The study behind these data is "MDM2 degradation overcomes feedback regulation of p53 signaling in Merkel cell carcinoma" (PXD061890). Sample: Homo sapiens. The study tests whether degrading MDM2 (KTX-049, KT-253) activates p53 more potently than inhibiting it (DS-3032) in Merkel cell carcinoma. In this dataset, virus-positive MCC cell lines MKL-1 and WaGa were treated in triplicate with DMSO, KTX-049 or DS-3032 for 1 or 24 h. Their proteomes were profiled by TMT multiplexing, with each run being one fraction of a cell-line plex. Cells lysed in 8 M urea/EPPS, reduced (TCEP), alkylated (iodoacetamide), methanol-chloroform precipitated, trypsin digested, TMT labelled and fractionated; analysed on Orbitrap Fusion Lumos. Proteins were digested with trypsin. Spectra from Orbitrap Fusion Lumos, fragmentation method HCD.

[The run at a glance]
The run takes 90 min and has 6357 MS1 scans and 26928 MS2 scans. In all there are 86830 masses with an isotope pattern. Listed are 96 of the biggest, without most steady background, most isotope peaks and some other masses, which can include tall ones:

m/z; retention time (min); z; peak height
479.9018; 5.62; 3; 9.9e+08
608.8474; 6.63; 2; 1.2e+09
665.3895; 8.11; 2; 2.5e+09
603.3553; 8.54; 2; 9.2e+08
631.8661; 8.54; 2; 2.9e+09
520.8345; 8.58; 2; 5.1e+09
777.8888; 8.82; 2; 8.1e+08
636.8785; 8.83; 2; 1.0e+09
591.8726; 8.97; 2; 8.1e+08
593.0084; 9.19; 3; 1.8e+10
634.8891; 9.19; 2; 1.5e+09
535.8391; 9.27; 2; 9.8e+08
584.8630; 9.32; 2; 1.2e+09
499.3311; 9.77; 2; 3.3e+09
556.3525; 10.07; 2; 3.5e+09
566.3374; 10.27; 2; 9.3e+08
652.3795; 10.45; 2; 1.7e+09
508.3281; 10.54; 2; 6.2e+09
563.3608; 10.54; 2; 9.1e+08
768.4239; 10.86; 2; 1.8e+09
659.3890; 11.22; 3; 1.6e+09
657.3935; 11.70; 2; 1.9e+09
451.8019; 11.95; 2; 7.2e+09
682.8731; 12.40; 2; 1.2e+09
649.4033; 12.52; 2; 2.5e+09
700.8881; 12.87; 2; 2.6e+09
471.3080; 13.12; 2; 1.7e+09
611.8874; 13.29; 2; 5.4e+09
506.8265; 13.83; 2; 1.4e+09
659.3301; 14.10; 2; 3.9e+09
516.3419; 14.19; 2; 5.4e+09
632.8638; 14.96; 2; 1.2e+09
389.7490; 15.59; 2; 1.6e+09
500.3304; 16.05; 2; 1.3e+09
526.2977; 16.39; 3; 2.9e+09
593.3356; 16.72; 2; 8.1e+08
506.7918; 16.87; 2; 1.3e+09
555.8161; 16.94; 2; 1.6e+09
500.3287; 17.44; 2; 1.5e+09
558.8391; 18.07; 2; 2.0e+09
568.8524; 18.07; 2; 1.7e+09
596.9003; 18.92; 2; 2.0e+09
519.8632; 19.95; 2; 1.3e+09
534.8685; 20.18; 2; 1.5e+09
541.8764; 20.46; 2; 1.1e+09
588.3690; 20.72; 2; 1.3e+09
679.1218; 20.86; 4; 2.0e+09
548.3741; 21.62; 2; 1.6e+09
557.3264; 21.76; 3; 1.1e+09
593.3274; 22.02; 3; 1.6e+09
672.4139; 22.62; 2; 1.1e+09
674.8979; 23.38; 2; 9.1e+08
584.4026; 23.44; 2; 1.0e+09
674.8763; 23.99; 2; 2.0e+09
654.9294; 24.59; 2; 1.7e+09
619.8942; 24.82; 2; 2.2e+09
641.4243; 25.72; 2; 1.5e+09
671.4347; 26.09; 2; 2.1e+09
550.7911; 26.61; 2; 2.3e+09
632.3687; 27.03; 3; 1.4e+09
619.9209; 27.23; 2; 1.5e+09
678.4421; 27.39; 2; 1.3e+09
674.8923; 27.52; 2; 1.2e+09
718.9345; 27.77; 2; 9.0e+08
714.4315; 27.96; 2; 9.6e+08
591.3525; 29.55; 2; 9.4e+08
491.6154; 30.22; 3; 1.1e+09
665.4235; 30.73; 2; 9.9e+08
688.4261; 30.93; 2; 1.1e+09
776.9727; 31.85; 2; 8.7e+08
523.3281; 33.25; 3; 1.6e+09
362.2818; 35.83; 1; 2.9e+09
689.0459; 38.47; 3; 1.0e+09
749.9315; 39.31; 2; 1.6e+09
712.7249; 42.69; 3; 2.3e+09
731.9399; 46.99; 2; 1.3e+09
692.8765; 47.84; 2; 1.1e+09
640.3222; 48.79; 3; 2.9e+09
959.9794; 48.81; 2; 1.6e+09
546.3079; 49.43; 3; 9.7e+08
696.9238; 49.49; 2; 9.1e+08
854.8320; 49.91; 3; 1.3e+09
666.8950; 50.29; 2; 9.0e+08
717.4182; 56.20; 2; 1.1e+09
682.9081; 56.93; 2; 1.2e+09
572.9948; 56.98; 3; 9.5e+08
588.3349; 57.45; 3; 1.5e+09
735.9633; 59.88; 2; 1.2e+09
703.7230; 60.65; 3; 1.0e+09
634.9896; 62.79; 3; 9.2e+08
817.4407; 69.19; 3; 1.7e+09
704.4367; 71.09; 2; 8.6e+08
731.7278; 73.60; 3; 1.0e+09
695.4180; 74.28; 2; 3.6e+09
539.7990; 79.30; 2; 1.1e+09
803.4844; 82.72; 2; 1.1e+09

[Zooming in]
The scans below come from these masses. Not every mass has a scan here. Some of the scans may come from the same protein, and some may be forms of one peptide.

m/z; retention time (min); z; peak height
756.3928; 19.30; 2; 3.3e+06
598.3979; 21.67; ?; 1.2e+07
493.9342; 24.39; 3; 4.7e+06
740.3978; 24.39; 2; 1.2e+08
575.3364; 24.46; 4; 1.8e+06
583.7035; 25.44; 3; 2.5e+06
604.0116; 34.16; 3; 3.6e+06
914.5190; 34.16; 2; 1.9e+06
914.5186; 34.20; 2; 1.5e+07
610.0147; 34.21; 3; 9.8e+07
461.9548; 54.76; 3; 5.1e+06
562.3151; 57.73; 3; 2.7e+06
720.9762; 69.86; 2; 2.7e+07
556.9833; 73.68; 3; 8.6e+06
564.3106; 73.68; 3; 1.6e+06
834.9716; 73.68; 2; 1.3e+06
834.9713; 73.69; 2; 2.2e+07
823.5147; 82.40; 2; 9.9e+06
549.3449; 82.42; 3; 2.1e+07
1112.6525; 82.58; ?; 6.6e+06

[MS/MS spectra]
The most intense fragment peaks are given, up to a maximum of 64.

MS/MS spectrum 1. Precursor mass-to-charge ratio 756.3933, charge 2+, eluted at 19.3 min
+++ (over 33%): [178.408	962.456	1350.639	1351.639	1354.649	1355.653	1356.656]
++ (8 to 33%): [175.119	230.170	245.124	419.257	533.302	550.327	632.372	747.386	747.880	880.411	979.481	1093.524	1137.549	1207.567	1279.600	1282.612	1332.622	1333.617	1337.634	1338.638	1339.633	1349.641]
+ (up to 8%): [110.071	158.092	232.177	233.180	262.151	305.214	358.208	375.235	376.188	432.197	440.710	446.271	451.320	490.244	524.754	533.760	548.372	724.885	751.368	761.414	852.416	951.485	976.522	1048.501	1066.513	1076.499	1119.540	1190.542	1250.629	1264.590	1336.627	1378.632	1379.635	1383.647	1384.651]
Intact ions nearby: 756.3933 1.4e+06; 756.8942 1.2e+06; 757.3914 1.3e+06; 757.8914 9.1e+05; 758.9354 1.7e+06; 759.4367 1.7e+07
Matched peaks: {"y(1) +R": 175.119, "y(2) +S": 262.151, "y(3) +L": 375.235, "y(4) +A": 446.271, "y(6) +VS": 632.372, "y(7) +E": 761.414, "y(8) 2+ +W(diox)": 490.244, "y(9) +N": 1093.524, "b(1) +(tmtpro)-N": 419.257, "b(2) +N": 533.302, "b(3) +W(diox)": 751.368, "b(4) +E": 880.411, "b(5) +V": 979.481, "b(6) +S": 1066.513, "b(7) +A": 1137.549, "b(8) +L": 1250.629, "y(1)-NH3": 158.092, "y(2)-NH3": 245.124, "y(3)-NH3": 358.208, "y(9)-NH3": 1076.499, "b(5)-NH3": 962.456, "b(6)-H2O": 1048.501, "b(7)-H2O": 1119.540, "a(4)": 852.416, "a(5)": 951.485, "p-H2O 2+": 747.386, "p-NH3 2+": 747.880, "cleaved tag": 305.214}
Candidate: (tmtpro)-NNW(diox)EVSALSR [very likely, 85%]

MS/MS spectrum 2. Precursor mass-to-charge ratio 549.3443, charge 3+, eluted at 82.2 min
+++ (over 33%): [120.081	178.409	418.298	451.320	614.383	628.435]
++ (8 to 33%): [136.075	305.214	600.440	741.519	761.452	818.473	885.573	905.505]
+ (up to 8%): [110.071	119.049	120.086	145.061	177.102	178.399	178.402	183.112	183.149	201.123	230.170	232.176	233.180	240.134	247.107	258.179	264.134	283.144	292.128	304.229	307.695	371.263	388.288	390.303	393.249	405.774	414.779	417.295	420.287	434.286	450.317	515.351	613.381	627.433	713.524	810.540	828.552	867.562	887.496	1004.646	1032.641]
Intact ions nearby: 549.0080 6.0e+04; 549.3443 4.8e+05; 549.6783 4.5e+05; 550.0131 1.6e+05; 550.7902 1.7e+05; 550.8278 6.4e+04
Matched peaks: {"y(1) +K(tmtpro)": 451.320, "y(2) +Y": 614.383, "y(2) 2+": 307.695, "y(3) +F": 761.452, "y(4) +G": 818.473, "y(5) +S": 905.505, "b(1) +(tmtpro)-L": 418.298, "b(2) +P": 515.351, "b(3) +L": 628.435, "b(4) +I": 741.519, "b(5) +S": 828.552, "b(6) +G": 885.573, "b(7) +F": 1032.641, "y(5)-H2O": 887.496, "b(5)-H2O": 810.540, "b(6)-H2O": 867.562, "a(1)": 390.303, "a(3)": 600.440, "a(4)": 713.524, "a(7)": 1004.646, "internal SG": 145.061, "internal IS-H2O": 183.112, "internal IS": 201.123, "internal SGF": 292.128, "imm(F)": 120.081, "imm(Y)": 136.075, "cleaved tag": 305.214}
Candidate: (tmtpro)-LPLISGFYK(tmtpro) [near certain, 99%]

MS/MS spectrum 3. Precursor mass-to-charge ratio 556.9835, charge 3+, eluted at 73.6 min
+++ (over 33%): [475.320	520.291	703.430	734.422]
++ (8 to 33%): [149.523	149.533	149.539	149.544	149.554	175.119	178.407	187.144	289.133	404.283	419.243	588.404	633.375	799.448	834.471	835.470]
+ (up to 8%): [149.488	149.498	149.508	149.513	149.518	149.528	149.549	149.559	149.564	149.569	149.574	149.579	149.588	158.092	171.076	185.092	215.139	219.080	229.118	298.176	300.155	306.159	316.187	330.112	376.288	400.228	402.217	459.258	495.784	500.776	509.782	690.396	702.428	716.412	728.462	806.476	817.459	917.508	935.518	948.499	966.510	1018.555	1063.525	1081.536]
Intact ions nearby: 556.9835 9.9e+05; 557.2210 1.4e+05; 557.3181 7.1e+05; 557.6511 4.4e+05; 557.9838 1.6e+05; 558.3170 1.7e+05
Matched peaks: {"y(1) +R": 175.119, "y(2) +M": 306.159, "y(3) +I": 419.243, "y(4) +T": 520.291, "y(5) +L": 633.375, "y(6) +T": 734.422, "y(7) +T": 835.470, "y(8) +M": 966.510, "y(9) +D": 1081.536, "b(1) +(tmtpro)-V": 404.283, "b(2) +A": 475.320, "b(3) +L": 588.404, "b(4) +D": 703.430, "b(5) +M": 834.471, "b(6) +T": 935.518, "y(1)-NH3": 158.092, "y(2)-NH3": 289.133, "y(3)-NH3": 402.217, "y(6)-H2O": 716.412, "y(7)-H2O": 817.459, "y(8)-H2O": 948.499, "y(9)-H2O": 1063.525, "b(6)-H2O": 917.508, "b(7)-H2O": 1018.555, "a(1)": 376.288, "a(5)": 806.476, "internal TL-CO": 187.144, "internal TL": 215.139, "internal LD": 229.118, "internal TTL-H2O": 298.176, "internal ALD": 300.155, "internal TTL": 316.187}
Candidate: (tmtpro)-VALDMTTLTIMR [near certain, 99%]

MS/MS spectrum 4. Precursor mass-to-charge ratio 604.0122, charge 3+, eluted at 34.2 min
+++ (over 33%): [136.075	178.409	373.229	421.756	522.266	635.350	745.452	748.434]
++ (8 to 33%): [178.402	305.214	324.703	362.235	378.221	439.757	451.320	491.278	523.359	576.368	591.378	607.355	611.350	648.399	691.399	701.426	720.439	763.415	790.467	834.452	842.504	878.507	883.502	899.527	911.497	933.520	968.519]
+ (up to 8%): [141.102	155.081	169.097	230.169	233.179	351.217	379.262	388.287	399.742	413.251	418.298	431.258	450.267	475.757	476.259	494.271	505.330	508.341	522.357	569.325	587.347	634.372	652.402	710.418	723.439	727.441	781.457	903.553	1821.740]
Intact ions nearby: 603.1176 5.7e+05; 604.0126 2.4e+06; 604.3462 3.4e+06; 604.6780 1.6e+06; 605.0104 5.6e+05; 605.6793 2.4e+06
Matched peaks: {"y(1) +K(tmtpro)": 451.320, "y(2) +G": 508.341, "y(3) +T(-h2o)": 591.378, "y(4) +G": 648.399, "y(4) 2+": 324.703, "y(5) +P": 745.452, "y(5) 2+": 373.229, "y(6) +P": 842.504, "y(6) 2+": 421.756, "y(7) +G": 899.527, "y(7) 2+": 450.267, "b(1) +(tmtpro)-G": 362.235, "b(2) +C(cam)": 522.266, "b(3) +L": 635.350, "b(4) +L": 748.434, "b(5) +Y": 911.497, "b(6) +G": 968.519, "y(5)-H2O": 727.441, "a(2)": 494.271, "a(3)": 607.355, "a(4)": 720.439, "a(5)": 883.502, "internal GP": 155.081, "imm(Y)": 136.075, "cleaved tag": 305.214}
Candidate: (tmtpro)-GC(cam)LLYGPPGT(-h2o)GK(tmtpro) [very likely, 90%]

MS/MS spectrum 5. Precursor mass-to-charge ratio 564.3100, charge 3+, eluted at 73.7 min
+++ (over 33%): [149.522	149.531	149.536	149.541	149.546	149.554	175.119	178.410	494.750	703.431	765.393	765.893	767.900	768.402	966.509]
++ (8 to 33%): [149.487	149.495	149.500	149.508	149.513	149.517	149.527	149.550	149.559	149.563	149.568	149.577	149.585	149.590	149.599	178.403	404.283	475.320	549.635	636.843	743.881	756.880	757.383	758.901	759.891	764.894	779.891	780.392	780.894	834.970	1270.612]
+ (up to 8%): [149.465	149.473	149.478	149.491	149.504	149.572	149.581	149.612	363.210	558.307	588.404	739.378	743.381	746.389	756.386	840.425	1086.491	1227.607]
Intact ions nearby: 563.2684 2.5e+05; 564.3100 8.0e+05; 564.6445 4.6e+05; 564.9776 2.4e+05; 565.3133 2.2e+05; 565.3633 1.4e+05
Matched peaks: {"y(1) +R": 175.119, "y(8)": 966.509, "b(1) +(tmtpro)-V": 404.283, "b(2) +A": 475.320, "b(3) +L": 588.404, "y(9)-NH3": 1086.491, "y(11)-NH3": 1270.612, "p-H2O 3+": 558.307}
Candidate: (tmtpro)-VALDMTTLTIMR + a sodium ion in place of a proton (+21.982 Da) (site open) [toss-up, 40%]

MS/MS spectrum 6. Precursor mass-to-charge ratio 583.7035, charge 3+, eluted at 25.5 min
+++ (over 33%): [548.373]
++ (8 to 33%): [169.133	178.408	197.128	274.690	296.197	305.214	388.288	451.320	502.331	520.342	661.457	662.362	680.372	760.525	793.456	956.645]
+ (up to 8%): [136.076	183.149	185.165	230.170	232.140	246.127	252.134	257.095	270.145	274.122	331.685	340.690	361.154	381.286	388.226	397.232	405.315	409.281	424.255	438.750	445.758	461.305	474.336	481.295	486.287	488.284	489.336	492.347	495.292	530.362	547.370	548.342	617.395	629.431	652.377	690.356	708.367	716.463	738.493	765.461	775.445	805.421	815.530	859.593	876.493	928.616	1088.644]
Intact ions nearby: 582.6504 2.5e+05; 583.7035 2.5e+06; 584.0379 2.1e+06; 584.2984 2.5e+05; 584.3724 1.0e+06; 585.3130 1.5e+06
Matched peaks: {"y(1) +K(tmtpro)": 451.320, "y(2) +P": 548.373, "y(2) 2+": 274.690, "y(3) +L": 661.457, "y(4) +V": 760.525, "y(5) +V": 859.593, "y(6) +P": 956.645, "y(8) 2+ +SK(tmtpro)": 738.493, "b(2) +IC(cam)": 274.122, "b(3) +S": 361.154, "b(4) +K(tmtpro)": 793.456, "b(4) 2+": 397.232, "b(5) 2+ +P": 445.758, "b(6) 2+ +V": 495.292, "b(7) +V": 1088.644, "y(2)-H2O": 530.362, "b(4)-H2O": 775.445, "b(4)-H2O 2+": 388.226, "b(6)-H2O 2+": 486.287, "a(2)": 246.127, "a(4)": 765.461, "internal PV-CO": 169.133, "internal PV": 197.128, "internal PVV": 296.197, "internal PVVL": 409.281, "internal SK(tmtpro)-CO": 492.347, "internal SK(tmtpro)-H2O": 502.331, "internal SK(tmtpro)": 520.342, "internal SK(tmtpro)P": 617.395, "internal K(tmtpro)PV": 629.431, "internal C(cam)SK(tmtpro)-H2O": 662.362, "internal C(cam)SK(tmtpro)": 680.372, "internal SK(tmtpro)PV": 716.463, "cleaved tag": 305.214}
Candidate: IC(cam)SK(tmtpro)PVVLPK(tmtpro) [near certain, 99%]

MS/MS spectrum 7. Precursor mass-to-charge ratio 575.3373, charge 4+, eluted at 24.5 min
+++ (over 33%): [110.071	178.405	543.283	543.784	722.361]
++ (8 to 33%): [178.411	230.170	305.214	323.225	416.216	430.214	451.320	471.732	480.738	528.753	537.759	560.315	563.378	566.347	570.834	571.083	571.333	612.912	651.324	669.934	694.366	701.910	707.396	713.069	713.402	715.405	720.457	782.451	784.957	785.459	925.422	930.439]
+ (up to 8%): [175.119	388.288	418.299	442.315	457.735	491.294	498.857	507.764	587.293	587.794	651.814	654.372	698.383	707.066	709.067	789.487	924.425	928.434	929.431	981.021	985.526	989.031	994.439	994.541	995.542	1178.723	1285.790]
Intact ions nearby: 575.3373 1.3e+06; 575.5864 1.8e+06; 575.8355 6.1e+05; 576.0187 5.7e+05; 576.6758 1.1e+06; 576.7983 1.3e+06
Matched peaks: {"y(1) +K(tmtpro)": 451.320, "y(2) 2+ +K(tmtpro)": 442.315, "y(3) 2+ +L": 498.857, "y(4) 2+ +E": 563.378, "y(5) 2+ +V": 612.912, "y(6) 2+ +N": 669.934, "y(7) 2+ +T": 720.457, "b(1) +(tmtpro)-W": 491.294, "b(2) +C(cam)": 651.324, "b(3) +A": 722.361, "b(4) 2+ +H": 430.214, "b(5) 2+ +T": 480.738, "b(6) 2+ +N": 537.759, "b(7) 2+ +V": 587.293, "b(8) 2+ +E": 651.814, "b(5)-H2O 2+": 471.732, "b(6)-H2O 2+": 528.753, "a(3)": 694.366, "p-H2O 4+": 570.834, "p-NH3 4+": 571.083, "imm(H)": 110.071, "cleaved tag": 305.214, "p-NH3 4+ iso1": 571.333, "b(7) 2+ iso1": 587.794}
Candidate: (tmtpro)-WC(cam)AHTNVELK(tmtpro)K(tmtpro) [near certain, 99%]

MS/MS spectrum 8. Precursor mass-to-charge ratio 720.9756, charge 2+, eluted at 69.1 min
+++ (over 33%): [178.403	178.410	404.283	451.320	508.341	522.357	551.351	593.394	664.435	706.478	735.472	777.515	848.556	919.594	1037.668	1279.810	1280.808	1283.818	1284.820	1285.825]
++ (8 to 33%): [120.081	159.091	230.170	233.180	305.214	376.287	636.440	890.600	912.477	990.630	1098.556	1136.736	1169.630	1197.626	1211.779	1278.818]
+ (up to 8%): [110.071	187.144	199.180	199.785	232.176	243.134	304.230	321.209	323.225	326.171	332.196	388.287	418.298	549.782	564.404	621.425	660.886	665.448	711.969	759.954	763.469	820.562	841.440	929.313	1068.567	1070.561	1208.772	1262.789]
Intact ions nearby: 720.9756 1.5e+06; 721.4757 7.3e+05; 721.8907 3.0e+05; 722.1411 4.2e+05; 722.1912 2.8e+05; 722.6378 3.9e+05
Matched peaks: {"y(1) +K(tmtpro)": 451.320, "y(2) +A": 522.357, "y(3) +A": 593.394, "y(4) +L": 706.478, "y(5) +A": 777.515, "y(6) +L": 890.600, "y(7) +F": 1037.668, "b(1) +(tmtpro)-V": 404.283, "b(2) +F": 551.351, "b(3) +L": 664.435, "b(4) +A": 735.472, "b(5) +L": 848.556, "b(6) +A": 919.594, "b(7) +A": 990.630, "a(1)": 376.287, "a(3)": 636.440, "a(5)": 820.562, "p-H2O 2+": 711.969, "internal FLA": 332.196, "imm(F)": 120.081, "cleaved tag": 305.214}
Candidate: (tmtpro)-VFLALAAK(tmtpro) [near certain, 99%]

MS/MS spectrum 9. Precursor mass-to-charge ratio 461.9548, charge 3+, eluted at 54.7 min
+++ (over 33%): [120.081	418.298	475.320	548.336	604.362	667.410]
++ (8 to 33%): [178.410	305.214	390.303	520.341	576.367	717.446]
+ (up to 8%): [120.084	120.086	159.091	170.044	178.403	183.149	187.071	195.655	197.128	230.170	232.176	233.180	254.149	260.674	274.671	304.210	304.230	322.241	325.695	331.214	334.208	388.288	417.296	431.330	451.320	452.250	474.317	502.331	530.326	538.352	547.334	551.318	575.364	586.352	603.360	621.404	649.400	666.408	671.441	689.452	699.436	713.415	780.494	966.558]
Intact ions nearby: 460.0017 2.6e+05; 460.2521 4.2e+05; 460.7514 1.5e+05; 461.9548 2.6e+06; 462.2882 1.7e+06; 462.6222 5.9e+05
Matched peaks: {"y(1) +K(tmtpro)": 451.320, "y(2) +S(-h2o)": 520.341, "y(2) 2+": 260.674, "y(3) +F": 667.410, "y(3) 2+": 334.208, "y(4) +L": 780.494, "y(6) +GE": 966.558, "b(1) +(tmtpro)-I": 418.298, "b(2) +G": 475.320, "b(3) +E": 604.362, "b(4) +L": 717.446, "y(2)-H2O": 502.331, "y(3)-H2O": 649.400, "y(3)-NH3 2+": 325.695, "b(3)-H2O": 586.352, "b(4)-H2O": 699.436, "a(1)": 390.303, "a(3)": 576.367, "a(4)": 689.452, "internal GE": 187.071, "imm(F)": 120.081, "cleaved tag": 305.214}
Candidate: (tmtpro)-IGELFS(-h2o)K(tmtpro) [very likely, 90%]

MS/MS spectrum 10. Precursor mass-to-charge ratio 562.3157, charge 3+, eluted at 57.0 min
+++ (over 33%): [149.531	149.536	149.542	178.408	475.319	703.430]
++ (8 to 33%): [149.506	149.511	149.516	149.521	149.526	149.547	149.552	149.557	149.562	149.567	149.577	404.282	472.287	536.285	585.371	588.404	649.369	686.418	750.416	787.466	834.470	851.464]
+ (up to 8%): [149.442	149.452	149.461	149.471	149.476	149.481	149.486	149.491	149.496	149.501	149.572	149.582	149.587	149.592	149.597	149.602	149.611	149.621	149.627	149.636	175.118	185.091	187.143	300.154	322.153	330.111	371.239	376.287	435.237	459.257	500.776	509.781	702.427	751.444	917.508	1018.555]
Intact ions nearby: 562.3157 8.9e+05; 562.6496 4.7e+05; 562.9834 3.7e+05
Compared with scan 3, the neutral mass is about 16.00 Da heavier. Recurring here: that scan's b(1), b(2), b(3), b(4), b(5) and y(1). Moved by the same mass: scan 3's y(2) to 322.153, y(3) to 435.237, y(4) to 536.285, y(5) to 649.369, y(6) to 750.416.
Matched peaks: {"y(1) +R": 175.118, "y(2) +M(ox)": 322.153, "y(3) +I": 435.237, "y(4) +T": 536.285, "y(5) +L": 649.369, "y(6) +T": 750.416, "y(7) +T": 851.464, "b(1) +(tmtpro)-V": 404.282, "b(2) +A": 475.319, "b(3) +L": 588.404, "b(4) +D": 703.430, "b(5) +M": 834.470, "y(3)-CH4SO": 371.239, "y(4)-CH4SO": 472.287, "y(5)-CH4SO": 585.371, "y(6)-CH4SO": 686.418, "y(7)-CH4SO": 787.466, "b(6)-H2O": 917.508, "b(7)-H2O": 1018.555, "a(1)": 376.287, "internal ALD": 300.154}
Candidate: (tmtpro)-VALDMTTLTIM(ox)R [near certain, 99%]

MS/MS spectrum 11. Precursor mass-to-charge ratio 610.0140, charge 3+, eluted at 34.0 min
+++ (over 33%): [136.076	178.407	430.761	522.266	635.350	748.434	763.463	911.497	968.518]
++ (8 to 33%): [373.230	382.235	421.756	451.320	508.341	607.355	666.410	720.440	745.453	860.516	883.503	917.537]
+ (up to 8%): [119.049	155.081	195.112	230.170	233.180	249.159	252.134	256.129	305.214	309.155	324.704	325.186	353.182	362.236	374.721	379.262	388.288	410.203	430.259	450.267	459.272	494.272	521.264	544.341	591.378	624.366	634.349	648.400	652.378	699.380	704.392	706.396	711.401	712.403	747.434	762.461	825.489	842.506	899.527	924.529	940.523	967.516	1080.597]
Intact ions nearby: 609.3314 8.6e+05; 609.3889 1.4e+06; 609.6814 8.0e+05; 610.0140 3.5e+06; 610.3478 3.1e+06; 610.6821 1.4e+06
Compared with scan 4, this peptide measures about 18.01 Da heavier. The peaks in common include scan 4's b(1), b(2), b(3), b(4), b(5), b(6), y(1) and y(2). Moved by the same mass, divided by the ion's charge: that scan's y(4) to 666.410, y(5) to 763.463, y(5) 2+ to 382.235, y(6) to 860.516, y(6) 2+ to 430.761.
Matched peaks: {"y(1) +K(tmtpro)": 451.320, "y(2) +G": 508.341, "y(4) +GT": 666.410, "y(5) +P": 763.463, "y(5) 2+": 382.235, "y(6) +P": 860.516, "y(6) 2+": 430.761, "y(7) +G": 917.537, "y(7) 2+": 459.272, "y(8) +Y": 1080.597, "b(1) +(tmtpro)-G": 362.236, "b(2) +C(cam)": 522.266, "b(3) +L": 635.350, "b(4) +L": 748.434, "b(5) +Y": 911.497, "b(6) +G": 968.518, "y(3)-H2O": 591.378, "y(4)-H2O": 648.400, "y(4)-H2O 2+": 324.704, "y(5)-H2O": 745.453, "y(5)-H2O 2+": 373.230, "y(6)-H2O": 842.506, "y(6)-H2O 2+": 421.756, "y(7)-H2O": 899.527, "y(7)-H2O 2+": 450.267, "a(2)": 494.272, "a(3)": 607.355, "a(4)": 720.440, "a(5)": 883.503, "a(6)": 940.523, "internal GP": 155.081, "internal PP": 195.112, "internal GPP": 252.134, "internal PGT": 256.129, "internal GPPG": 309.155, "internal PPGT": 353.182, "internal PPGTG": 410.203, "imm(Y)": 136.076, "cleaved tag": 305.214}
Candidate: (tmtpro)-GC(cam)LLYGPPGTGK(tmtpro) [near certain, 99%]

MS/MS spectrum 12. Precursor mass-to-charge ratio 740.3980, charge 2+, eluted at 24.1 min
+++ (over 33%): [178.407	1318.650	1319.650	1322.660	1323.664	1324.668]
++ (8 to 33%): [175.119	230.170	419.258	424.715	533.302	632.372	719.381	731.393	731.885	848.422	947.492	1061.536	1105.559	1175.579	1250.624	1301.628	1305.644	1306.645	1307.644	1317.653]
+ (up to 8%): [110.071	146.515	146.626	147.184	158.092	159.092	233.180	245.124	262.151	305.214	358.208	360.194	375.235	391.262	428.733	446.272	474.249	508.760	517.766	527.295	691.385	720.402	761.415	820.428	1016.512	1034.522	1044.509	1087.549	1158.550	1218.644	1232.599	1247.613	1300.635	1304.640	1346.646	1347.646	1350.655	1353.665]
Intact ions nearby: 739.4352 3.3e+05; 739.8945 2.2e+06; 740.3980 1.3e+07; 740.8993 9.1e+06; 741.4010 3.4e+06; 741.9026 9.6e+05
Against scan 1, this peptide measures about 31.99 Da lighter. The peaks in common include that scan's b(1), b(2), y(1), y(2), y(3), y(4), y(6) and y(7). Shifted by that mass: that scan's b(3) to 719.381, b(4) to 848.422, b(5) to 947.492, b(6) to 1034.522, b(7) to 1105.559.
Matched peaks: {"y(1) +R": 175.119, "y(2) +S": 262.151, "y(3) +L": 375.235, "y(4) +A": 446.272, "y(6) +VS": 632.372, "y(7) +E": 761.415, "y(8) 2+ +W": 474.249, "y(9) +N": 1061.536, "b(1) +(tmtpro)-N": 419.258, "b(2) +N": 533.302, "b(3) +W": 719.381, "b(4) +E": 848.422, "b(5) +V": 947.492, "b(6) +S": 1034.522, "b(7) +A": 1105.559, "b(8) +L": 1218.644, "y(1)-NH3": 158.092, "y(2)-NH3": 245.124, "y(3)-NH3": 358.208, "y(9)-NH3": 1044.509, "b(6)-H2O": 1016.512, "b(7)-H2O": 1087.549, "a(1)": 391.262, "a(3)": 691.385, "a(4)": 820.428, "p-H2O 2+": 731.393, "p-NH3 2+": 731.885, "imm(W)": 159.092, "cleaved tag": 305.214}
Candidate: (tmtpro)-NNWEVSALSR [near certain, 99%]

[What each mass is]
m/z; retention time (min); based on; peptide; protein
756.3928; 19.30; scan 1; (tmtpro)-NNW(diox)EVSALSR; PRKDC
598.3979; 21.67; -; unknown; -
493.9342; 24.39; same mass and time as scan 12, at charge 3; (tmtpro)-NNWEVSALSR; PRKDC
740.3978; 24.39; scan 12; (tmtpro)-NNWEVSALSR; PRKDC
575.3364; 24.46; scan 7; (tmtpro)-WC(cam)AHTNVELK(tmtpro)K(tmtpro); PRKDC
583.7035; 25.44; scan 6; IC(cam)SK(tmtpro)PVVLPK(tmtpro); PRKDC
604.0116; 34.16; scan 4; (tmtpro)-GC(cam)LLYGPPGT(-h2o)GK(tmtpro); PSMC6
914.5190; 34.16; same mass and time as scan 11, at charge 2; (tmtpro)-GC(cam)LLYGPPGTGK(tmtpro); PSMC6
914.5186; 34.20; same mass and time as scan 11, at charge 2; (tmtpro)-GC(cam)LLYGPPGTGK(tmtpro); PSMC6
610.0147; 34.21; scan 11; (tmtpro)-GC(cam)LLYGPPGTGK(tmtpro); PSMC6
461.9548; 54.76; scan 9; (tmtpro)-IGELFS(-h2o)K(tmtpro); PRKDC
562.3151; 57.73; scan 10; (tmtpro)-VALDMTTLTIM(ox)R; PSMC6
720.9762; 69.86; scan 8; (tmtpro)-VFLALAAK(tmtpro); PRKDC
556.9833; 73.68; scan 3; (tmtpro)-VALDMTTLTIMR; PSMC6
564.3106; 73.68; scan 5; (tmtpro)-VALDMTTLTIMR with a sodium ion in place of a proton (+21.982 Da); the site is not settled (only a guess); PSMC6, if the peptide is right
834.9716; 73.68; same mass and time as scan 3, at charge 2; (tmtpro)-VALDMTTLTIMR; PSMC6
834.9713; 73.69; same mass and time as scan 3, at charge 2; (tmtpro)-VALDMTTLTIMR; PSMC6
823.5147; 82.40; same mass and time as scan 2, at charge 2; (tmtpro)-LPLISGFYK(tmtpro); PRKDC
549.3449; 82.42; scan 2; (tmtpro)-LPLISGFYK(tmtpro); PRKDC
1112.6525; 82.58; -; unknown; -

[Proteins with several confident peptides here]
- Scans 1, 2, 6, 7, 8, 9 and 12: 6 peptides of DNA-dependent protein kinase catalytic subunit (PRKDC, P78527). These scans cover residues 149-155, 300-310, 464-471, 490-499, 660-668 and 811-820 of its 4128 residues.
- Scans 3, 4, 10 and 11: 2 peptides of 26S proteasome regulatory subunit 10B (PSMC6, P62333). These scans cover residues 98-109 and 169-180 of its 389 residues. Scan 5 may belong here too.